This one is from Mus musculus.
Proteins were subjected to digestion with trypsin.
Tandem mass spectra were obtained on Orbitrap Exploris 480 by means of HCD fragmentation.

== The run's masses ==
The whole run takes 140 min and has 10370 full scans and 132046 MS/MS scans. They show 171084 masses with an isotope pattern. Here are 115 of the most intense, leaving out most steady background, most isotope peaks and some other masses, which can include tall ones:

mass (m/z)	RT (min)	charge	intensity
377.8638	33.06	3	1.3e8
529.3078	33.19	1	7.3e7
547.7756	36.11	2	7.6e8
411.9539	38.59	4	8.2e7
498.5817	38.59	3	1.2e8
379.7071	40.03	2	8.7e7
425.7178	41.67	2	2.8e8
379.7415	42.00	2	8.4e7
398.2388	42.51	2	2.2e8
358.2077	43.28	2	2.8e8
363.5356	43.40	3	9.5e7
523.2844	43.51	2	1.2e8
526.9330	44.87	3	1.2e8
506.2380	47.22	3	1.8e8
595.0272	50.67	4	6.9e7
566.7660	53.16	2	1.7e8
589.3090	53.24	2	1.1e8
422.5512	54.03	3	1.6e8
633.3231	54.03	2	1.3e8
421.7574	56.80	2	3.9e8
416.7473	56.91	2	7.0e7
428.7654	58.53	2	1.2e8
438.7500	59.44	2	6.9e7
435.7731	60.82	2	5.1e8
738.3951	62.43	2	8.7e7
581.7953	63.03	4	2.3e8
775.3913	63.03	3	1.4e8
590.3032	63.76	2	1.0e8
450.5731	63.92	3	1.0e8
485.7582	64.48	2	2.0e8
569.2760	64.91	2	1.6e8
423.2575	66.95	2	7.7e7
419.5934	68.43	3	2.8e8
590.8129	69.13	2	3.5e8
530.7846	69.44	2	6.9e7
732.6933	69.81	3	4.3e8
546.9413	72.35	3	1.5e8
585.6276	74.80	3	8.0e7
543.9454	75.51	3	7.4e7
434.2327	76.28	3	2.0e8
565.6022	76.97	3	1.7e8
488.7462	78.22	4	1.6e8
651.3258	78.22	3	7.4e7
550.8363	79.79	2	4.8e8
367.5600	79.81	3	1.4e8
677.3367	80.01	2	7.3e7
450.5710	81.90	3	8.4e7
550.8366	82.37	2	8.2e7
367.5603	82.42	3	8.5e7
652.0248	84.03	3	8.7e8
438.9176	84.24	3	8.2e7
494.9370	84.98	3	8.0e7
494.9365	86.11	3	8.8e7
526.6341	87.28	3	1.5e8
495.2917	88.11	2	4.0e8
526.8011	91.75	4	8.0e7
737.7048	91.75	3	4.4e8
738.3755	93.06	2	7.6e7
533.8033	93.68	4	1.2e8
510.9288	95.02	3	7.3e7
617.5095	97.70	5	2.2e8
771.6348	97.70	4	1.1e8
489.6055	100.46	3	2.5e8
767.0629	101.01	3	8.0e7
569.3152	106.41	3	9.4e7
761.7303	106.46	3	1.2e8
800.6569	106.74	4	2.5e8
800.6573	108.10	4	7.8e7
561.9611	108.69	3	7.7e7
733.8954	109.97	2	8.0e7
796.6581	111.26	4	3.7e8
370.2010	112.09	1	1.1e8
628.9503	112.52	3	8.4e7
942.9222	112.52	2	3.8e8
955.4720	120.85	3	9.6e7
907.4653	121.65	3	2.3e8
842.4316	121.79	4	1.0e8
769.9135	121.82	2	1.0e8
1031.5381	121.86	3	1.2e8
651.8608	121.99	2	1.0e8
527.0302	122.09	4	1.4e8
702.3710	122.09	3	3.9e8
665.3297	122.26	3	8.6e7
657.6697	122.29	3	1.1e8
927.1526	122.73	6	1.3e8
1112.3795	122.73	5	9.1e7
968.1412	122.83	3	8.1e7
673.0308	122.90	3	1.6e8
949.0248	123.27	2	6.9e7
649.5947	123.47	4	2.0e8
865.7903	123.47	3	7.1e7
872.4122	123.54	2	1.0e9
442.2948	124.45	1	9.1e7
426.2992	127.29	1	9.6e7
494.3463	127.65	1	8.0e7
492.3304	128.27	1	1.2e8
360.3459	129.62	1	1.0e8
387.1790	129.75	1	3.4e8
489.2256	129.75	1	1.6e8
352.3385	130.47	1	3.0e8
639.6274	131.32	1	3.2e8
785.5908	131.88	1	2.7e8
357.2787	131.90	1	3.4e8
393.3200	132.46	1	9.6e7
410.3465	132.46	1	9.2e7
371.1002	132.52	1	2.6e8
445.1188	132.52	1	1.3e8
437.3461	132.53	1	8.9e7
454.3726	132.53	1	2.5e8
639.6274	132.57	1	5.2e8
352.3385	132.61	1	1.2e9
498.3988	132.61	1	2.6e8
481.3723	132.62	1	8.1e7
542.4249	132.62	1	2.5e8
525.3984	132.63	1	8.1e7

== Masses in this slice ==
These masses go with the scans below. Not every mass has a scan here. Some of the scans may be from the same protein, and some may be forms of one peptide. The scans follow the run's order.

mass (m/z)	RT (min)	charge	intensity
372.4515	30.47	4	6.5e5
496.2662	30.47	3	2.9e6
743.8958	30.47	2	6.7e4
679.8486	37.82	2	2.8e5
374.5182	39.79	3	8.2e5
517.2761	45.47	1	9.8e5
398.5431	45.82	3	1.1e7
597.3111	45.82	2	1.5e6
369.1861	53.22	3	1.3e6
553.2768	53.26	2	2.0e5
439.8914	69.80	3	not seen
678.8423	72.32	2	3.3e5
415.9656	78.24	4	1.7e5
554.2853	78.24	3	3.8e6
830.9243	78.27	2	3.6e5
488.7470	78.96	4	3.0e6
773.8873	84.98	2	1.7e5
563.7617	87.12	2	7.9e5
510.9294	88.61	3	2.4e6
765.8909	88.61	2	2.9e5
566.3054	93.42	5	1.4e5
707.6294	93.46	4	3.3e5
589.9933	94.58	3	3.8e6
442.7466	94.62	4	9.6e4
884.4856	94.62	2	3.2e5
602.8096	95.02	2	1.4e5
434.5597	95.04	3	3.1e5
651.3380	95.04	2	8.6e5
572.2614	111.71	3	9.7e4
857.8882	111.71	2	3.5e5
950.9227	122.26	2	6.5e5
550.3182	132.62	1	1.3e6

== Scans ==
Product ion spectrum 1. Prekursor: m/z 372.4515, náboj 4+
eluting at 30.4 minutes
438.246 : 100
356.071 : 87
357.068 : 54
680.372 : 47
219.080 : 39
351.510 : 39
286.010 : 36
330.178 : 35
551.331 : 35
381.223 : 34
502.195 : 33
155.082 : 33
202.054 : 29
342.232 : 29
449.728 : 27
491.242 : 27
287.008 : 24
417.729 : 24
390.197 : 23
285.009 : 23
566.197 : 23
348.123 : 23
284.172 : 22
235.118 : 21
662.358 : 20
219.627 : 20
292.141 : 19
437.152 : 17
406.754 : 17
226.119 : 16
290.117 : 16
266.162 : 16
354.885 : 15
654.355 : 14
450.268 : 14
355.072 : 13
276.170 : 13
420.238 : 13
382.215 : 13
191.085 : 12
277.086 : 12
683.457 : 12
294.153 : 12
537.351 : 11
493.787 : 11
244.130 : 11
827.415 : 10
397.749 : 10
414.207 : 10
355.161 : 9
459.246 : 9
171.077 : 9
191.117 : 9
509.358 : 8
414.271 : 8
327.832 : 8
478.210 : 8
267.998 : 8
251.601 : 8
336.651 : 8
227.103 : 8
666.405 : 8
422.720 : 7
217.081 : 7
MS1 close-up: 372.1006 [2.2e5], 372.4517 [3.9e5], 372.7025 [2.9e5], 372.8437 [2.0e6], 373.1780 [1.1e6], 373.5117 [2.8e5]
Explained peaks:
| m/z | ion |
|---|---|
| 342.23 | y6++ |
| 406.75 | y7++ |
| 226.12 | b2-H2O |
| 450.27 | y8++ |
| 683.46 | y6 |
| 493.79 | y9++ |
| 244.13 | b2 |
| 397.75 | y7-H2O++ |
| 355.16 | b3-H2O |
| 414.27 | y4 |
| 227.10 | b2-NH3 |
Hits:
1) KDEQSSELRPAVK [90%]
Another precursor seems to contribute: AM[+15.9949]AM[+15.9949]ELGPHK (3+), giving b2 219.08, y2 284.17, b3 290.12, y3 381.22, b4 437.15, y4 438.25, y5 551.33, b5 566.20, y6 680.37

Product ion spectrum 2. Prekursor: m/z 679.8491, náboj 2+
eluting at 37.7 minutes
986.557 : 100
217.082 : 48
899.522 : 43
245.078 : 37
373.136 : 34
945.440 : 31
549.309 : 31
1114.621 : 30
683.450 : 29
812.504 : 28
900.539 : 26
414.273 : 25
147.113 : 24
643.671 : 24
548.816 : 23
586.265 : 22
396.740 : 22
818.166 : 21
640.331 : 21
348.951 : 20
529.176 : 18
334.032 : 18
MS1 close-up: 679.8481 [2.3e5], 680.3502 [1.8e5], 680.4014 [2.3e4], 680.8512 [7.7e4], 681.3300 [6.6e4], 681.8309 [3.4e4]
Explained peaks:
| m/z | ion |
|---|---|
| 986.56 | y9 |
| 217.08 | a2 |
| 899.52 | y8 |
| 245.08 | b2 |
| 373.14 | b3 |
| 945.44 | b8 |
| 549.31 | y10-NH3++ |
| 1114.62 | y10 |
| 683.45 | y6 |
| 812.50 | y7 |
| 414.27 | y4 |
| 147.11 | y1 |
| 548.82 | y10-H2O++ |
Hits:
1) DEQSSELRPAVK [99%]

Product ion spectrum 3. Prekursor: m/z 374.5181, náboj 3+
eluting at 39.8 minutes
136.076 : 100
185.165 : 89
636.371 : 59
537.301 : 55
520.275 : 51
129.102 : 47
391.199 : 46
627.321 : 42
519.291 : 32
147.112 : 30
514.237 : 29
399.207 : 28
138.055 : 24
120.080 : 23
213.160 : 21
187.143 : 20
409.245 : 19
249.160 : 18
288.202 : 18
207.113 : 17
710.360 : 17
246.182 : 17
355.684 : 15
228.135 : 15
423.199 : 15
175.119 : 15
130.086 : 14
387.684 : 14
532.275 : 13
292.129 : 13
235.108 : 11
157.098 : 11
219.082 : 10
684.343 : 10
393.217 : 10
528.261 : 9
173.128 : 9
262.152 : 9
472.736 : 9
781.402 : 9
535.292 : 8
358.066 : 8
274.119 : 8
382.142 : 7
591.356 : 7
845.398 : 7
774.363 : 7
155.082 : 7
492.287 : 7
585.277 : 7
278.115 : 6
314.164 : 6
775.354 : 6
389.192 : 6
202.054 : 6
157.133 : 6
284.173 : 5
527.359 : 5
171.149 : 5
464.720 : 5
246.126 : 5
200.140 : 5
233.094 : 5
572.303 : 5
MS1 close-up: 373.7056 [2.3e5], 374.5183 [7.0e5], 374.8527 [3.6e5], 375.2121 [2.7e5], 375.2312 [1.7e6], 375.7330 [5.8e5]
Explained peaks:
| m/z | ion |
|---|---|
| 136.08 | immonium Y |
| 391.20 | y7-CH4SO++ |
| 627.32 | y5 |
| 514.24 | y4 |
| 399.21 | y3 |
| 249.16 | a2 |
| 710.36 | y6-CH4SO |
| 355.68 | y6-CH4SO++ |
| 423.20 | y7++ |
| 175.12 | y1 |
| 387.68 | y6++ |
| 262.15 | y2 |
| 382.14 | internal-YAM[+15.9949] |
| 845.40 | y7 |
| 774.36 | y6 |
| 314.16 | y5++ |
Hits:
1) LYAM[+15.9949]LDHSR [99%]

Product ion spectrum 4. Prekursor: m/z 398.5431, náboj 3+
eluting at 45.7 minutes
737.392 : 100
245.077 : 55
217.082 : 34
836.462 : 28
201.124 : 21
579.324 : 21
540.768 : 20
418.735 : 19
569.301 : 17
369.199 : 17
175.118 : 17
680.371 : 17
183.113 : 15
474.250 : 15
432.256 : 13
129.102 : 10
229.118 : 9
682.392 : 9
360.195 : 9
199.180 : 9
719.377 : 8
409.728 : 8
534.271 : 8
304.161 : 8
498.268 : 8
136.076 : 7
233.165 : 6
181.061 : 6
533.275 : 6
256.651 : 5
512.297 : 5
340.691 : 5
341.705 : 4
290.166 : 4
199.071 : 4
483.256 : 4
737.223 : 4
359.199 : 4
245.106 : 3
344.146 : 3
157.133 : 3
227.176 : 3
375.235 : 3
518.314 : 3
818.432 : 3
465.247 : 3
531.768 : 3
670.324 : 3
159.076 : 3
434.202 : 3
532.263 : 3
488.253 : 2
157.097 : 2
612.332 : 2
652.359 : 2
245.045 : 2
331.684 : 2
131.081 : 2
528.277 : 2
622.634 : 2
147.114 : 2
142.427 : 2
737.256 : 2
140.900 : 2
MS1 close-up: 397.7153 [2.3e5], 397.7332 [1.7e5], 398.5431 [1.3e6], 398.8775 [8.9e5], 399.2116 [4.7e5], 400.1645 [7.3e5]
Explained peaks:
| m/z | ion |
|---|---|
| 737.39 | y6 |
| 245.08 | internal-DE |
| 217.08 | internal-DE-CO |
| 836.46 | y7 |
| 201.12 | a2 |
| 579.32 | y4 |
| 540.77 | y9++ |
| 418.74 | y7++ |
| 369.20 | y6++ |
| 175.12 | y1 |
| 680.37 | y5 |
| 474.25 | y8-H2O++ |
| 432.26 | y3 |
| 129.10 | internal-VG-CO |
| 229.12 | b2 |
| 360.20 | y6-H2O++ |
| 719.38 | y6-H2O |
| 409.73 | y7-H2O++ |
| 304.16 | y2 |
| 340.69 | y5++ |
| 290.17 | y4++ |
| 483.26 | y8++ |
| 344.15 | internal-DEV |
| 531.77 | y9-H2O++ |
| 159.08 | internal-GT |
| 157.10 | internal-VG |
| 331.68 | y5-H2O++ |
| 131.08 | internal-GT-CO |
Hits:
1) IDEVGTFKER [99%]

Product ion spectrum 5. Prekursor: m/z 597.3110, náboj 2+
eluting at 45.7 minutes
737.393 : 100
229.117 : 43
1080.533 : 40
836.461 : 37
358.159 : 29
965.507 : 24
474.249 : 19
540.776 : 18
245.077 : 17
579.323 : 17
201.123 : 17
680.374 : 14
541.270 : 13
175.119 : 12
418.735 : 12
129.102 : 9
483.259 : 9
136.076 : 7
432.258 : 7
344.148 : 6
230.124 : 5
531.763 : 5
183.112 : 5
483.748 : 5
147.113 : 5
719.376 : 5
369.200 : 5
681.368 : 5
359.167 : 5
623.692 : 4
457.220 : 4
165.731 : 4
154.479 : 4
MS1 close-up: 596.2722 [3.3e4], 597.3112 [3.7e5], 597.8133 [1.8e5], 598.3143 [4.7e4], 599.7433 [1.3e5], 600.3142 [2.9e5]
The same neutral mass as scan 4, at another charge and at about the same time. Recurring here: that scan's y4, y5, y6, y6++, y7, y7++, y8++ and y9++.
Explained peaks:
| m/z | ion |
|---|---|
| 737.39 | y6 |
| 229.12 | b2 |
| 1080.53 | y9 |
| 836.46 | y7 |
| 358.16 | b3 |
| 965.51 | y8 |
| 474.25 | y8-H2O++ |
| 540.78 | y9++ |
| 245.08 | internal-DE |
| 579.32 | y4 |
| 201.12 | a2 |
| 680.37 | y5 |
| 175.12 | y1 |
| 418.74 | y7++ |
| 483.26 | y8++ |
| 432.26 | y3 |
| 344.15 | internal-DEV |
| 531.76 | y9-H2O++ |
| 719.38 | y6-H2O |
| 369.20 | y6++ |
Hits:
1) IDEVGTFKER [99%]

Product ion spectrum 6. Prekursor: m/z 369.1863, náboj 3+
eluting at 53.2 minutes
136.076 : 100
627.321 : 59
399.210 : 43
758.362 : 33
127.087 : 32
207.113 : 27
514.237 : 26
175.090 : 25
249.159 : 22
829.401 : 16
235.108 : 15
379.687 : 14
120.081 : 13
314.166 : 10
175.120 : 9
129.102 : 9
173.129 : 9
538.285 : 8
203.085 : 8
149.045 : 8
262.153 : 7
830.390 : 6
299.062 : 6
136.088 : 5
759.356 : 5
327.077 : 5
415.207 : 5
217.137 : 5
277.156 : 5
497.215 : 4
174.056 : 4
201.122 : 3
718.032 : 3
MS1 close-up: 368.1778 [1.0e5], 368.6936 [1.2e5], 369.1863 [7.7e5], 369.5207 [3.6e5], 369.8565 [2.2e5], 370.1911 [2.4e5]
Relative to scan 3, the neutral mass is about 16.00 Da lighter. Recurring here: that scan's y1, y2, y3, y4, y5 and y5++. Moved by the same mass, divided by the ion's charge: scan 3's y6 to 758.36, y6++ to 379.69, y7 to 829.40, y7++ to 415.21.
Explained peaks:
| m/z | ion |
|---|---|
| 136.08 | immonium Y |
| 627.32 | y5 |
| 399.21 | y3 |
| 758.36 | y6 |
| 207.11 | internal-YA-CO |
| 514.24 | y4 |
| 175.09 | internal-AM-CO |
| 249.16 | a2 |
| 829.40 | y7 |
| 235.11 | internal-YA |
| 379.69 | y6++ |
| 314.17 | y5++ |
| 175.12 | y1 |
| 203.09 | internal-AM |
| 262.15 | y2 |
| 415.21 | y7++ |
| 277.16 | b2 |
| 497.22 | y4-NH3 |
Hits:
1) LYAMLDHSR [99%]

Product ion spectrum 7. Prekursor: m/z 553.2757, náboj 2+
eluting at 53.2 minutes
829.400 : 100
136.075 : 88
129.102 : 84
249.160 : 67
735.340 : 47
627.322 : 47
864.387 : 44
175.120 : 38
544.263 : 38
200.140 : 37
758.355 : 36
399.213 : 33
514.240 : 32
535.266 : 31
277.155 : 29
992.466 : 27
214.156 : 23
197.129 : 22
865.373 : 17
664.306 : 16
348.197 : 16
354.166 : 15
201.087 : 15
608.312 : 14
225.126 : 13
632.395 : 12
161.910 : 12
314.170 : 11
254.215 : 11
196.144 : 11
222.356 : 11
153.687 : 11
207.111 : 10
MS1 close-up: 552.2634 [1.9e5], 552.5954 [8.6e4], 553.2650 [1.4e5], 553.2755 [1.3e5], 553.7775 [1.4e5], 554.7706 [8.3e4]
The same neutral mass as scan 6, in a different charge state and at about the same time. Shared peaks include scan 6's b2, y1, y3, y4, y5, y5++, y6 and y7.
Explained peaks:
| m/z | ion |
|---|---|
| 829.40 | y7 |
| 136.08 | immonium Y |
| 249.16 | a2 |
| 627.32 | y5 |
| 175.12 | y1 |
| 544.26 | precursor-H2O++ |
| 758.36 | y6 |
| 399.21 | y3 |
| 514.24 | y4 |
| 277.16 | b2 |
| 992.47 | y8 |
| 348.20 | b3 |
| 314.17 | y5++ |
Hits:
1) LYAMLDHSR [99%]

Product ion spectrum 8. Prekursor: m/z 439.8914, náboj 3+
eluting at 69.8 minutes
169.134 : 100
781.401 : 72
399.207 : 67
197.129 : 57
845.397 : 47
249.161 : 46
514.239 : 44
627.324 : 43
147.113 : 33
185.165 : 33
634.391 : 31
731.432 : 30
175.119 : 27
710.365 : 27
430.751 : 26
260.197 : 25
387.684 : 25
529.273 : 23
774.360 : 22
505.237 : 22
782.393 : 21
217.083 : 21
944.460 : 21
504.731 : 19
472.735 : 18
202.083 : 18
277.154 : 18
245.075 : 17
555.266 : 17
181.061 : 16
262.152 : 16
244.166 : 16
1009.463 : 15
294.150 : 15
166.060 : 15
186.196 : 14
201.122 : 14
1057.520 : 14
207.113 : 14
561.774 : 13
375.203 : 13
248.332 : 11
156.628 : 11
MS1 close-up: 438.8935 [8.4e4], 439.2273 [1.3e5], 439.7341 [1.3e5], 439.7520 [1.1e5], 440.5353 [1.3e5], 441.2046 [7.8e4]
Against scan 3, the neutral mass is about 196.12 Da heavier. Shared peaks include scan 3's y1, y2, y3, y4, y5, y6, y6++ and y7.
Explained peaks:
| m/z | ion |
|---|---|
| 169.13 | a2 |
| 781.40 | y7-CH4SO |
| 399.21 | y3 |
| 197.13 | b2 |
| 845.40 | y7 |
| 514.24 | y4 |
| 627.32 | y5 |
| 175.12 | y1 |
| 710.37 | y6-CH4SO |
| 387.68 | y6++ |
| 774.36 | y6 |
| 505.24 | y8++ isotope |
| 944.46 | y8-CH4SO |
| 504.73 | y8++ |
| 472.74 | y8-CH4SO++ |
| 262.15 | y2 |
Hits:
1) PVLYAM[+15.9949]LDHSR [99%]

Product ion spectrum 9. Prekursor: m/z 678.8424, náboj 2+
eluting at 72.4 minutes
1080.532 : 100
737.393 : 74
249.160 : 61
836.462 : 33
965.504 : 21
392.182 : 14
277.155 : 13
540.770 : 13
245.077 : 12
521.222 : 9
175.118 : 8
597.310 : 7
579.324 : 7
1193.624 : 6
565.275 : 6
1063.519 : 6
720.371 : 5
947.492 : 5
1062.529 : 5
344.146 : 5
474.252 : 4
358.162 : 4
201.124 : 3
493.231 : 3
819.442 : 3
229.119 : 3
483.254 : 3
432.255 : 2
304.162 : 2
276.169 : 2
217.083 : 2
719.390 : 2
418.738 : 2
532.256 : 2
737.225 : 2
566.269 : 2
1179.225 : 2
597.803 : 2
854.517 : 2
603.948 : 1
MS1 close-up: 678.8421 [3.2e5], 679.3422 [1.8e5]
Compared with scan 4, the neutral mass is about 163.06 Da heavier. Recurring here: that scan's y2, y3, y4, y6, y7, y7++, y8++ and y9++. Moved by the same mass: that scan's b2 to 392.18 (b3 here).
Explained peaks:
| m/z | ion |
|---|---|
| 1080.53 | y9 |
| 737.39 | y6 |
| 249.16 | a2 |
| 836.46 | y7 |
| 965.50 | y8 |
| 392.18 | b3 |
| 277.16 | b2 |
| 540.77 | y9++ |
| 245.08 | internal-DE |
| 521.22 | b4 |
| 175.12 | y1 |
| 597.31 | y10++ |
| 579.32 | y4 |
| 1193.62 | y10 |
| 720.37 | y6-NH3 |
| 947.49 | y8-H2O |
| 1062.53 | y9-H2O |
| 344.15 | internal-DEV |
| 474.25 | y8-H2O++ |
| 358.16 | internal-IDE |
| 201.12 | internal-ID-CO |
| 493.23 | a4 |
| 819.44 | y7-NH3 |
| 229.12 | internal-ID |
| 483.25 | y8++ |
| 432.26 | y3 |
| 304.16 | y2 |
| 276.17 | internal-FK |
| 217.08 | internal-DE-CO |
| 719.39 | y6-H2O |
| 418.74 | y7++ |
| 532.26 | y9-NH3++ |
Hits:
1) YIDEVGTFKER [99%]

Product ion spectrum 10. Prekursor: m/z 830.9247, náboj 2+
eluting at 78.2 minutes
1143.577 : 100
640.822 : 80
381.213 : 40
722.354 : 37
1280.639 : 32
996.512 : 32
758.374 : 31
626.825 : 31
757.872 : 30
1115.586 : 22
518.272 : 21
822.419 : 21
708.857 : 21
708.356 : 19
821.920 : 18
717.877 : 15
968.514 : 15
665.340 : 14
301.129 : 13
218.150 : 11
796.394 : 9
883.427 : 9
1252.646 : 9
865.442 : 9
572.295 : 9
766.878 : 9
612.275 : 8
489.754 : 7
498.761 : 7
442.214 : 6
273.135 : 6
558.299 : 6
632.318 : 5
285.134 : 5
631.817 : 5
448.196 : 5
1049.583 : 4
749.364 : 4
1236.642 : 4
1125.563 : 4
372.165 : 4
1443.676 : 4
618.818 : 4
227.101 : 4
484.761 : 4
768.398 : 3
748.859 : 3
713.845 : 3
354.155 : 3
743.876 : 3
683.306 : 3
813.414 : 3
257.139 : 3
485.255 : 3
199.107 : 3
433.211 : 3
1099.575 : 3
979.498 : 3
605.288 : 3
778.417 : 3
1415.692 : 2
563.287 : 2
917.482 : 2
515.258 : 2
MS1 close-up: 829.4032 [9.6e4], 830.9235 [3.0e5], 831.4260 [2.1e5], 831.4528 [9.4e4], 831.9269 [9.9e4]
Explained peaks:
| m/z | ion |
|---|---|
| 1143.58 | b11 |
| 640.82 | b12++ |
| 381.21 | y3 |
| 722.35 | b13++ |
| 1280.64 | b12 |
| 996.51 | b10 |
| 758.37 | b14++ isotope |
| 757.87 | b14++ |
| 1115.59 | a11 |
| 518.27 | y4 |
| 822.42 | precursor-NH3++ |
| 821.92 | precursor-H2O++ |
| 717.88 | y13++ |
| 968.51 | a10 |
| 665.34 | y5 |
| 301.13 | internal-HY |
| 218.15 | y2 |
| 796.39 | b8 |
| 883.43 | b9 |
| 1252.65 | a12 |
| 572.30 | b11++ |
| 612.28 | b6 |
| 489.75 | b10-H2O++ |
| 498.76 | b10++ |
| 442.21 | b9++ |
| 273.14 | internal-HY-CO |
| 632.32 | b12-H2O++ isotope |
| 285.13 | internal-FH |
| 631.82 | b12-H2O++ |
| 448.20 | internal-FHY |
| 1049.58 | y9 |
| 749.36 | b14-NH3++ |
| 1125.56 | b11-H2O |
| 372.17 | internal-HYA |
| 227.10 | b2 |
| 768.40 | a8 |
| 713.85 | b13-NH3++ |
| 683.31 | b7 |
| 257.14 | internal-FH-CO |
| 199.11 | a2 |
| 433.21 | b9-H2O++ |
| 778.42 | y6 |
| 563.29 | b11-H2O++ |
Hits:
1) PEGGRDAISIFHYAK [99%]

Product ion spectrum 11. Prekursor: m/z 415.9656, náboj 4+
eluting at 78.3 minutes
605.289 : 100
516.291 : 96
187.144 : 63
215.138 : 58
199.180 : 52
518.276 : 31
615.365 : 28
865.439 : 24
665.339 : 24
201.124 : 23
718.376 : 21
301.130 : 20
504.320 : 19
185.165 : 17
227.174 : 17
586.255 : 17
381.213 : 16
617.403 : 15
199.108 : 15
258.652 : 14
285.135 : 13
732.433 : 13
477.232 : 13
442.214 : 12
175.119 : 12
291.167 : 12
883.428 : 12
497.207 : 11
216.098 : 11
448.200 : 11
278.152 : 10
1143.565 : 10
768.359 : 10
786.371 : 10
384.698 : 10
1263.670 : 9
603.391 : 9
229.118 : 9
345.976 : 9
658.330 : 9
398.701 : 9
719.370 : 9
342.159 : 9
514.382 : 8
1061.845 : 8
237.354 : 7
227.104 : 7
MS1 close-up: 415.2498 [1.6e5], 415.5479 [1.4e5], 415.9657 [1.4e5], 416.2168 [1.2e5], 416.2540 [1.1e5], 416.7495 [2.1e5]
Same neutral mass as scan 10, in a different charge state and at about the same time. Shared peaks include that scan's b2, b9, b9++, b11, y3, y4 and y5.
Explained peaks:
| m/z | ion |
|---|---|
| 516.29 | y9-H2O++ |
| 518.28 | y4 |
| 665.34 | y5 |
| 201.12 | y2-NH3 |
| 381.21 | y3 |
| 199.11 | a2 |
| 442.21 | b9++ |
| 883.43 | b9 |
| 448.20 | internal-FHY |
| 1143.57 | b11 |
| 398.70 | b8++ |
| 342.16 | b7++ |
| 227.10 | b2 |
Hits:
1) PEGGRDAISIFHYAK [99%]

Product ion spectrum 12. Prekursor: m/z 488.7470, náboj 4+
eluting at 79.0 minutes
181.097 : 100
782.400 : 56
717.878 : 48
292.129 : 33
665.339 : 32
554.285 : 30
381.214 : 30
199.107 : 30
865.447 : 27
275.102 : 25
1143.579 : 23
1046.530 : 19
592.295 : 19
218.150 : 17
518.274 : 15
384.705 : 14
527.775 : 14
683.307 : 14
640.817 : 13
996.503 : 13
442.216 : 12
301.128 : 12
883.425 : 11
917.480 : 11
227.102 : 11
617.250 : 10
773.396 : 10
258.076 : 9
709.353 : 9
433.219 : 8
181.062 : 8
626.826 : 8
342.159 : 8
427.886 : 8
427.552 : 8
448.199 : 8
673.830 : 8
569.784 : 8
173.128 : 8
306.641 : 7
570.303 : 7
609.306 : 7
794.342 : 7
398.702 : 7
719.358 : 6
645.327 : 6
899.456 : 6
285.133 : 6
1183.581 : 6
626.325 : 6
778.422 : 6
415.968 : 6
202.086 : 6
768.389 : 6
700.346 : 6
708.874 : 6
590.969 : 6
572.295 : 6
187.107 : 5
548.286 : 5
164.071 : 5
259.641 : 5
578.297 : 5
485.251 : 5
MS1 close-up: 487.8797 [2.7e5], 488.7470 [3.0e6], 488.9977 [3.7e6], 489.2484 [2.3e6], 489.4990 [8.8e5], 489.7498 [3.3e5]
Relative to scan 10, the neutral mass is about 291.12 Da heavier. The peaks in common include scan 10's y2, y3, y4, y5, y6 and y13++.
Explained peaks:
| m/z | ion |
|---|---|
| 782.40 | y14++ |
| 717.88 | y13++ |
| 292.13 | b2 |
| 665.34 | y5 |
| 554.29 | y15+++ |
| 381.21 | y3 |
| 865.45 | y7 |
| 275.10 | b2-NH3 |
| 218.15 | y2 |
| 518.27 | y4 |
| 773.40 | y14-H2O++ |
| 448.20 | internal-FHY |
| 778.42 | y6 |
| 415.97 | y15++++ |
| 708.87 | y13-H2O++ |
| 259.64 | y4++ |
| 485.25 | internal-SIFH |
Hits:
1) YQPEGGRDAISIFHYAK [99%]

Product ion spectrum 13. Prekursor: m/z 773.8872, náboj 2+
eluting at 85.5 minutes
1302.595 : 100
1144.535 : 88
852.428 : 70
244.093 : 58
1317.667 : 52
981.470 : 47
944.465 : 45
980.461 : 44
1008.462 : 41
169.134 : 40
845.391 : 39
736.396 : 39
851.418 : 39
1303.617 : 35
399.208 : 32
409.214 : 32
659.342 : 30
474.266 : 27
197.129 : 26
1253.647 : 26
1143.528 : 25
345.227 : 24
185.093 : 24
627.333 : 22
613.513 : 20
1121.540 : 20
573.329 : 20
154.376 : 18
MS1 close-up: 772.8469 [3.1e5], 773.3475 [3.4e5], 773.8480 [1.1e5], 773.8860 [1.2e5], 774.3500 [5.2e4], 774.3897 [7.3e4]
Relative to scan 8, the neutral mass is about 229.11 Da heavier. Shared peaks include scan 8's y3, y5 and y7.
Explained peaks:
| m/z | ion |
|---|---|
| 1317.67 | y11 |
| 944.47 | y8-CH4SO |
| 1008.46 | y8 |
| 845.39 | y7 |
| 399.21 | y3 |
| 409.21 | b4-NH3 |
| 659.34 | y11++ |
| 627.33 | y5 |
| 1121.54 | y9 |
Hits:
1) QTPVLYAM[+15.9949]LDHSR [99%]

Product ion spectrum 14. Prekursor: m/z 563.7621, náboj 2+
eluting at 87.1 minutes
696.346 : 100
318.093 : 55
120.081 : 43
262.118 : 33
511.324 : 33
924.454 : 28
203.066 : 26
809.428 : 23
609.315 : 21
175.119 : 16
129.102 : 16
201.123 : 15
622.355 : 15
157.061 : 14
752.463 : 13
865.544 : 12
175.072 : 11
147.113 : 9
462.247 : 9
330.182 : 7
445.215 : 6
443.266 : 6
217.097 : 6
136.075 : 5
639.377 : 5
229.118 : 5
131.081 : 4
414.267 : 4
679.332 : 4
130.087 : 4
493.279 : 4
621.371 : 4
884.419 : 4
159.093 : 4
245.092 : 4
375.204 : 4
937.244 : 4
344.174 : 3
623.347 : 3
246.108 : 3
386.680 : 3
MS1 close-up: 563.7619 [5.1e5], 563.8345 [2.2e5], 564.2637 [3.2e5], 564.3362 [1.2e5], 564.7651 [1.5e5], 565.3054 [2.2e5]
Explained peaks:
| m/z | ion |
|---|---|
| 696.35 | y5 |
| 318.09 | b3 |
| 120.08 | immonium F |
| 924.45 | y7 |
| 203.07 | b2 |
| 809.43 | y6 |
| 609.32 | y4 |
| 175.12 | y1 |
| 201.12 | internal-IS |
| 175.07 | a2 |
| 462.25 | y3 |
| 445.22 | y3-NH3 |
| 229.12 | internal-DI |
| 159.09 | immonium W |
| 344.17 | y2-NH3 |
Hits:
1) SDDISFTWR [99%]

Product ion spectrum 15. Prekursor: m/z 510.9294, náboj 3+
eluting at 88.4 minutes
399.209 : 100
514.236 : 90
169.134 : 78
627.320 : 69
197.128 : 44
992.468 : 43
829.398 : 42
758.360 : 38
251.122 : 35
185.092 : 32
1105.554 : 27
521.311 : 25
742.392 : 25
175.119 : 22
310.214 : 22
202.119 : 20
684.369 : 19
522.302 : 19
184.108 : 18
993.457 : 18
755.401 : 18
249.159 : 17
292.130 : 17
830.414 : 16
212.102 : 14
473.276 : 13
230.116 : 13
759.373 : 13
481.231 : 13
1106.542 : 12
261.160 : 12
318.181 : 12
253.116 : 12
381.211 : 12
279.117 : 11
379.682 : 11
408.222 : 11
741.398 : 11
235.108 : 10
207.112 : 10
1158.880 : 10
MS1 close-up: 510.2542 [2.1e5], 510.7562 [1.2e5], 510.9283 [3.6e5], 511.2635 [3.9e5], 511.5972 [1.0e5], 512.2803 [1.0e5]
Compared with scan 13, the neutral mass is about 15.99 Da lighter. The peaks in common include that scan's y3 and y5. Shifted by that mass: that scan's y7 to 829.40, y8 to 992.47, y9 to 1105.55.
Explained peaks:
| m/z | ion |
|---|---|
| 399.21 | y3 |
| 514.24 | y4 |
| 169.13 | internal-PV-CO |
| 627.32 | y5 |
| 197.13 | internal-PV |
| 992.47 | y8 |
| 829.40 | y7 |
| 758.36 | y6 |
| 1105.55 | y9 |
| 521.31 | b5-H2O |
| 175.12 | y1 |
| 310.21 | internal-PVL |
| 202.12 | a2 |
| 684.37 | b6-H2O |
| 755.40 | b7-H2O |
| 212.10 | b2-H2O |
| 473.28 | internal-PVLY |
| 230.12 | b2 |
| 379.68 | y6++ |
| 408.22 | b4-H2O |
| 235.11 | internal-YA |
| 207.11 | internal-YA-CO |
Hits:
1) QTPVLYAMLDHSR [99%]

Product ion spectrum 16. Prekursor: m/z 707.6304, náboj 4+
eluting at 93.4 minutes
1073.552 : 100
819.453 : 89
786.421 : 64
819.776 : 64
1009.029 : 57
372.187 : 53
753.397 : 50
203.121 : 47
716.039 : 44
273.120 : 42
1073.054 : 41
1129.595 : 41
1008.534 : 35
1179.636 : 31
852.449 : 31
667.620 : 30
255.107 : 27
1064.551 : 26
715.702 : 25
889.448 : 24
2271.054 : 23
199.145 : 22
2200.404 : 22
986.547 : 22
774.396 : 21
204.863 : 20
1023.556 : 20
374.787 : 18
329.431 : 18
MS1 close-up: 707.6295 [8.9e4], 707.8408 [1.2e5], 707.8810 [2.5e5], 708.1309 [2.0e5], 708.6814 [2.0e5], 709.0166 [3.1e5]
Explained peaks:
| m/z | ion |
|---|---|
| 1073.55 | y18++ isotope |
| 819.45 | y21+++ |
| 786.42 | y20+++ |
| 1009.03 | y17++ isotope |
| 372.19 | b4 |
| 716.04 | y18+++ isotope |
| 273.12 | b3 |
| 1073.05 | y18++ |
| 1129.60 | y19++ |
| 1008.53 | y17++ |
| 255.11 | b3-H2O |
| 1064.55 | y18-NH3++ |
| 715.70 | y18+++ |
| 199.15 | internal-VV |
Hits:
1) GSQVVVIEMELRKDEQSSELRPAVK [90%]

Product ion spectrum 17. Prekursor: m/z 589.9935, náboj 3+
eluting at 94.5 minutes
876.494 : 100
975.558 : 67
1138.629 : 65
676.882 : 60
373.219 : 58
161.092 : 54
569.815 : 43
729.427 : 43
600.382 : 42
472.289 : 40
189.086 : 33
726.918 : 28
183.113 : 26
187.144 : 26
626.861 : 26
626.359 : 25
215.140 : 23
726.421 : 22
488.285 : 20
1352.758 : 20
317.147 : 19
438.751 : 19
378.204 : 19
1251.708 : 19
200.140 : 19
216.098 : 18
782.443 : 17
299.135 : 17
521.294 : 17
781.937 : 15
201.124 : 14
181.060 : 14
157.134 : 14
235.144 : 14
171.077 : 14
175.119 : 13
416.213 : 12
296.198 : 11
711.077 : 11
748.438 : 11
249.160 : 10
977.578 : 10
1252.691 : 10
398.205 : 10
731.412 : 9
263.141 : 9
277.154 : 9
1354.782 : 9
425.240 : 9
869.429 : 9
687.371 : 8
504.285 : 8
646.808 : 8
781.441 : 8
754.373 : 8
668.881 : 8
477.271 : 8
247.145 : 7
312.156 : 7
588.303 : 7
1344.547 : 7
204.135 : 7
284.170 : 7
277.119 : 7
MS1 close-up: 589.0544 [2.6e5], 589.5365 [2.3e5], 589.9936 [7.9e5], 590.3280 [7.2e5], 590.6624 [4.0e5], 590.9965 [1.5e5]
Explained peaks:
| m/z | ion |
|---|---|
| 876.49 | y7 |
| 975.56 | y8 |
| 1138.63 | y9 |
| 676.88 | y11++ |
| 373.22 | y3 |
| 161.09 | a2 |
| 569.82 | y9++ |
| 729.43 | y6 |
| 600.38 | y5 |
| 472.29 | y4 |
| 189.09 | b2 |
| 726.92 | y12++ isotope |
| 183.11 | internal-VT-H2O |
| 187.14 | internal-TL-CO |
| 626.86 | y10++ isotope |
| 626.36 | y10++ |
| 215.14 | internal-TL |
| 726.42 | y12++ |
| 488.29 | y8++ |
| 1352.76 | y11 |
| 317.15 | b3 |
| 438.75 | y7++ |
| 378.20 | internal-TLY |
| 1251.71 | y10 |
| 216.10 | internal-SQ |
| 782.44 | y13-NH3++ isotope |
| 299.14 | b3-H2O |
| 781.94 | y13-NH3++ |
| 201.12 | internal-VT |
| 235.14 | internal-YV-CO |
| 171.08 | b2-H2O |
| 175.12 | y1 |
| 416.21 | b4 |
| 249.16 | internal-LY-CO |
| 398.21 | b4-H2O |
| 263.14 | internal-YV |
| 277.15 | internal-LY |
| 504.29 | internal-VFEK |
| 781.44 | y13-H2O++ |
| 477.27 | internal-VTLY |
| 247.15 | internal-VF |
| 277.12 | internal-FE |
Hits:
1) TSQVTLYVFEKVPTR [99%]

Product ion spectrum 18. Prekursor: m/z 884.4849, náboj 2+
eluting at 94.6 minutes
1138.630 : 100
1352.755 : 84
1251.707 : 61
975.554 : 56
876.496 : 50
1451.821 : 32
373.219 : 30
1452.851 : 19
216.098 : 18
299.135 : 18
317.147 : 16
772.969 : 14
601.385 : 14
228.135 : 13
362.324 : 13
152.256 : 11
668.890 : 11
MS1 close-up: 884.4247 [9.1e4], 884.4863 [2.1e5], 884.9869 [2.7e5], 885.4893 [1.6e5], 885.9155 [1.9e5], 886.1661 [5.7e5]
Same neutral mass as scan 17, in a different charge state and at about the same time. Shared peaks include that scan's b3, y3, y7, y8, y9, y10 and y11.
Explained peaks:
| m/z | ion |
|---|---|
| 1138.63 | y9 |
| 1352.76 | y11 |
| 1251.71 | y10 |
| 975.55 | y8 |
| 876.50 | y7 |
| 1451.82 | y12 |
| 373.22 | y3 |
| 216.10 | internal-SQ |
| 299.14 | b3-H2O |
| 317.15 | b3 |
| 228.14 | internal-QV |
Hits:
1) TSQVTLYVFEKVPTR [99%]

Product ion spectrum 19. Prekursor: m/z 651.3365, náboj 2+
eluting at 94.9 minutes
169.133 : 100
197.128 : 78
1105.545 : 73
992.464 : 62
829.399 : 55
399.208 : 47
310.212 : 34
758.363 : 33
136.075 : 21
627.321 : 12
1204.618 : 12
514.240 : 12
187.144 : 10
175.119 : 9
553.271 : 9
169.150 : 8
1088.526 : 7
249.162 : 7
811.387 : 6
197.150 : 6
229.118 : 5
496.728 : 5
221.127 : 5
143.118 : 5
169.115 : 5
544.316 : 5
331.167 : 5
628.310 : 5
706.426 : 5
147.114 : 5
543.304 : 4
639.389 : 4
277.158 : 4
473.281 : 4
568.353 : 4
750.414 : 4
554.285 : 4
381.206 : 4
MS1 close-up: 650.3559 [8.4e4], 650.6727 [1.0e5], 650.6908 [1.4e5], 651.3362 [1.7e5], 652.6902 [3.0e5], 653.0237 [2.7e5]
Relative to scan 8, the neutral mass is about 15.99 Da lighter. Shared peaks include scan 8's b2, y1, y3, y4 and y5. Moved by the same mass, divided by the ion's charge: that scan's y6 to 758.36, y7 to 829.40, y8++ to 496.73.
Explained peaks:
| m/z | ion |
|---|---|
| 169.13 | a2 |
| 197.13 | b2 |
| 1105.55 | y9 |
| 992.46 | y8 |
| 829.40 | y7 |
| 399.21 | y3 |
| 310.21 | b3 |
| 758.36 | y6 |
| 136.08 | immonium Y |
| 627.32 | y5 |
| 1204.62 | y10 |
| 514.24 | y4 |
| 175.12 | y1 |
| 553.27 | y9++ |
| 1088.53 | y9-NH3 |
| 811.39 | y7-H2O |
| 229.12 | internal-LD |
| 496.73 | y8++ |
| 544.32 | b5 |
| 473.28 | b4 |
Hits:
1) PVLYAMLDHSR [99%]

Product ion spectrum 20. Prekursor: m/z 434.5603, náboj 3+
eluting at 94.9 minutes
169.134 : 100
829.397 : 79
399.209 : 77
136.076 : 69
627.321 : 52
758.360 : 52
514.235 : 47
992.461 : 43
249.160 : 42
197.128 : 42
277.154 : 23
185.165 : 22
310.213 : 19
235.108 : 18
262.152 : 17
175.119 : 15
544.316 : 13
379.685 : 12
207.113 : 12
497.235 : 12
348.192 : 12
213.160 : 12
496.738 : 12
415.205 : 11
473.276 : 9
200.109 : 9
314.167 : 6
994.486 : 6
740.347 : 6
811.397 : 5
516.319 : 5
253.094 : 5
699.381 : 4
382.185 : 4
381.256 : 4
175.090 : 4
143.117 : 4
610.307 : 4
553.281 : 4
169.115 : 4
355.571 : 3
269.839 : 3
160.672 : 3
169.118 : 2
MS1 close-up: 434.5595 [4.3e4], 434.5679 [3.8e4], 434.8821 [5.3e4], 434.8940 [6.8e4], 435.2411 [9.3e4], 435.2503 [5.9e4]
Same neutral mass as scan 19, in a different charge state and at about the same time. Recurring here: that scan's y3, y4, y5, y6, y7, y8, y8++ and y9++.
Explained peaks:
| m/z | ion |
|---|---|
| 169.13 | a2 |
| 829.40 | y7 |
| 399.21 | y3 |
| 136.08 | immonium Y |
| 627.32 | y5 |
| 758.36 | y6 |
| 514.24 | y4 |
| 992.46 | y8 |
| 249.16 | internal-LY-CO |
| 197.13 | b2 |
| 277.15 | internal-LY |
| 185.17 | internal-VL-CO |
| 310.21 | b3 |
| 235.11 | internal-YA |
| 262.15 | y2 |
| 175.12 | y1 |
| 544.32 | b5 |
| 379.69 | y6++ |
| 207.11 | internal-YA-CO |
| 497.24 | y8++ isotope |
| 348.19 | internal-LYA |
| 213.16 | internal-VL |
| 496.74 | y8++ |
| 415.21 | y7++ |
| 473.28 | b4 |
| 200.11 | y3++ |
| 314.17 | y5++ |
| 740.35 | y6-H2O |
| 811.40 | y7-H2O |
| 516.32 | a5 |
| 253.09 | internal-DH |
| 382.19 | y3-NH3 |
| 553.28 | y9++ |
Hits:
1) PVLYAMLDHSR [99%]

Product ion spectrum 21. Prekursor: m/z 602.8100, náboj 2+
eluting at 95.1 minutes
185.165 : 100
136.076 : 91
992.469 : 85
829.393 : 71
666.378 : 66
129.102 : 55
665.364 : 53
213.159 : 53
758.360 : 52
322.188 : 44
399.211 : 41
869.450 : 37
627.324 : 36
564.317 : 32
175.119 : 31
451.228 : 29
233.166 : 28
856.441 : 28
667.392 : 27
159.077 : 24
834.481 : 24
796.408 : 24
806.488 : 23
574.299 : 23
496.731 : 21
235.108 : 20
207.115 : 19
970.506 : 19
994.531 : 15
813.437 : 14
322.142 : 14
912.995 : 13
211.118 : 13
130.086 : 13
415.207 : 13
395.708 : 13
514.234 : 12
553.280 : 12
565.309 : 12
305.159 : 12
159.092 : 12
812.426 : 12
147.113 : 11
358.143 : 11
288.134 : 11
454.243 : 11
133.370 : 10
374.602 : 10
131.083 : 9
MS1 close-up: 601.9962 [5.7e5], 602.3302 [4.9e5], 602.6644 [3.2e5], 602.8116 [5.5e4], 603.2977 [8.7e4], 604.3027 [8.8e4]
Compared with scan 19, this peptide measures about 97.05 Da lighter. The peaks in common include that scan's y3, y4, y5, y6, y7, y8, y8++ and y9++. Moved by the same mass: that scan's b3 to 213.16 (b2 here).
Explained peaks:
| m/z | ion |
|---|---|
| 185.17 | a2 |
| 136.08 | immonium Y |
| 992.47 | y8 |
| 829.39 | y7 |
| 213.16 | b2 |
| 758.36 | y6 |
| 399.21 | y3 |
| 627.32 | y5 |
| 175.12 | y1 |
| 496.73 | y8++ |
| 235.11 | internal-YA |
| 207.12 | internal-YA-CO |
| 415.21 | y7++ |
| 514.23 | y4 |
| 553.28 | y9++ |
| 305.16 | y5-H2O++ |
Hits:
1) VLYAMLDHSR [99%]

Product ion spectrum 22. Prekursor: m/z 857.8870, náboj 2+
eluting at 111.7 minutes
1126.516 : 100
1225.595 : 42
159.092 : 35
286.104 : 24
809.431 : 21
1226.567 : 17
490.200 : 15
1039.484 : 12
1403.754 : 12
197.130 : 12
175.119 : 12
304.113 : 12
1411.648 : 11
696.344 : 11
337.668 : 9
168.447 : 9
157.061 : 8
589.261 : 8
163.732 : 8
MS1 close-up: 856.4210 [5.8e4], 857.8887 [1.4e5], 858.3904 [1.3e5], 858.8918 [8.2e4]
Relative to scan 14, the neutral mass is about 588.25 Da heavier. The peaks in common include that scan's y1, y5 and y6.
Explained peaks:
| m/z | ion |
|---|---|
| 1126.52 | y9 |
| 1225.60 | y10 |
| 159.09 | immonium W |
| 286.10 | b3-H2O |
| 809.43 | y6 |
| 490.20 | b4 |
| 1039.48 | y8 |
| 175.12 | y1 |
| 304.11 | b3 |
| 1411.65 | y11 |
| 696.34 | y5 |
| 157.06 | b2-H2O |
| 589.26 | b5 |
Hits:
1) SSEWVSDDISFTWR [99%]

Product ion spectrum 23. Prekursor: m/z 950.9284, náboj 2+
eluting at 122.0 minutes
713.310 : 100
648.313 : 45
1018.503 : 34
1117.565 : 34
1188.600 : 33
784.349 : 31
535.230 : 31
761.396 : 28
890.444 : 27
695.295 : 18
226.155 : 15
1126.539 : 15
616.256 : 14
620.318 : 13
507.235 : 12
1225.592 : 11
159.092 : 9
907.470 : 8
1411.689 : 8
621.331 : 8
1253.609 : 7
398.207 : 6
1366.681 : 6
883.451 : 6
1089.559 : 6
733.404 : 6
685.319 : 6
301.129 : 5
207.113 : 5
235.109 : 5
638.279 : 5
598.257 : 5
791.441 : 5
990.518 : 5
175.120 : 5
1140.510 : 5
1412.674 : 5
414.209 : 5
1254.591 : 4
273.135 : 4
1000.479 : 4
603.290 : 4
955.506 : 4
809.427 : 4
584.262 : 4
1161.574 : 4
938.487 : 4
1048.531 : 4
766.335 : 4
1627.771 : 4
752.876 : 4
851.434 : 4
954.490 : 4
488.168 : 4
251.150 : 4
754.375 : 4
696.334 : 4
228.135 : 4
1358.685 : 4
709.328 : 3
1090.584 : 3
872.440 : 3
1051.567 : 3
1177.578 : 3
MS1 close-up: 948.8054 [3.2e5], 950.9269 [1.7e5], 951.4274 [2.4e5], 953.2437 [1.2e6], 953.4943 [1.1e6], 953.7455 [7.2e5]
Compared with scan 22, this peptide measures about 186.08 Da heavier. Recurring here: that scan's y1, y5, y6, y9 and y10.
Explained peaks:
| m/z | ion |
|---|---|
| 1126.54 | y9 |
| 1225.59 | y10 |
| 159.09 | immonium W |
| 1411.69 | y11 |
| 175.12 | y1 |
| 809.43 | y6 |
| 1627.77 | y13 |
| 696.33 | y5 |
Hits:
1) WSSEWVSDDISFTWR [70%]
2) other [30%]

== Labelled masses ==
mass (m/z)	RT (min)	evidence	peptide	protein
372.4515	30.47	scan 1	KDEQSSELRPAVK	Mpz
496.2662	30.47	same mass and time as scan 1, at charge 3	KDEQSSELRPAVK	Mpz
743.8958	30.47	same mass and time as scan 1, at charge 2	KDEQSSELRPAVK	Mpz
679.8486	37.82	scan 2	DEQSSELRPAVK	Mpz
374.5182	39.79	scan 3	LYAM[+15.9949]LDHSR	Mpz
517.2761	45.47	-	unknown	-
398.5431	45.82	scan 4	IDEVGTFKER	Mpz
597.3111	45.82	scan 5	IDEVGTFKER	Mpz
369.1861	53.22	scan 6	LYAMLDHSR	Mpz
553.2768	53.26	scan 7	LYAMLDHSR	Mpz
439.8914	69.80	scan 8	PVLYAM[+15.9949]LDHSR	Mpz
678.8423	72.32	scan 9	YIDEVGTFKER	Mpz
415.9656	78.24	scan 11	PEGGRDAISIFHYAK	Mpz
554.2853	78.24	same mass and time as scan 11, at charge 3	PEGGRDAISIFHYAK	Mpz
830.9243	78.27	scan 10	PEGGRDAISIFHYAK	Mpz
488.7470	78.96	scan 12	YQPEGGRDAISIFHYAK	Mpz
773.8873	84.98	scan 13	QTPVLYAM[+15.9949]LDHSR	Mpz
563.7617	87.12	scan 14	SDDISFTWR	Mpz
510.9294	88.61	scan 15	QTPVLYAMLDHSR	Mpz
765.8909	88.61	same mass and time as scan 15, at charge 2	QTPVLYAMLDHSR	Mpz
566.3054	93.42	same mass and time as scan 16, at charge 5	GSQVVVIEMELRKDEQSSELRPAVK	Mpz
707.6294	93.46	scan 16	GSQVVVIEMELRKDEQSSELRPAVK	Mpz
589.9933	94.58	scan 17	TSQVTLYVFEKVPTR	Mpz
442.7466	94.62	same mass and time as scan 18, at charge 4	TSQVTLYVFEKVPTR	Mpz
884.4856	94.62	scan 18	TSQVTLYVFEKVPTR	Mpz
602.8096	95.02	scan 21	VLYAMLDHSR	Mpz
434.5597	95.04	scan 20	PVLYAMLDHSR	Mpz
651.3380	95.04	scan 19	PVLYAMLDHSR	Mpz
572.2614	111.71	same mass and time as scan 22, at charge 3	SSEWVSDDISFTWR	Mpz
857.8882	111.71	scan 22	SSEWVSDDISFTWR	Mpz
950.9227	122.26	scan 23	WSSEWVSDDISFTWR (uncertain)	Mpz, if the peptide is right
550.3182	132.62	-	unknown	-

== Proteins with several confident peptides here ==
- Scans 1, 2, 3, 4, 5, 6, 7, 8, 9, 10, 11, 12, 13, 14, 15, 16, 17, 18, 19, 20, 21 and 22: 14 peptides of Myelin protein P0 (Mpz, A0A5F8MPM4). These scans cover residues 54-84, 88-98, 139-153, 215-227 and 267-291 of its 312 residues. Scan 23 may belong here too.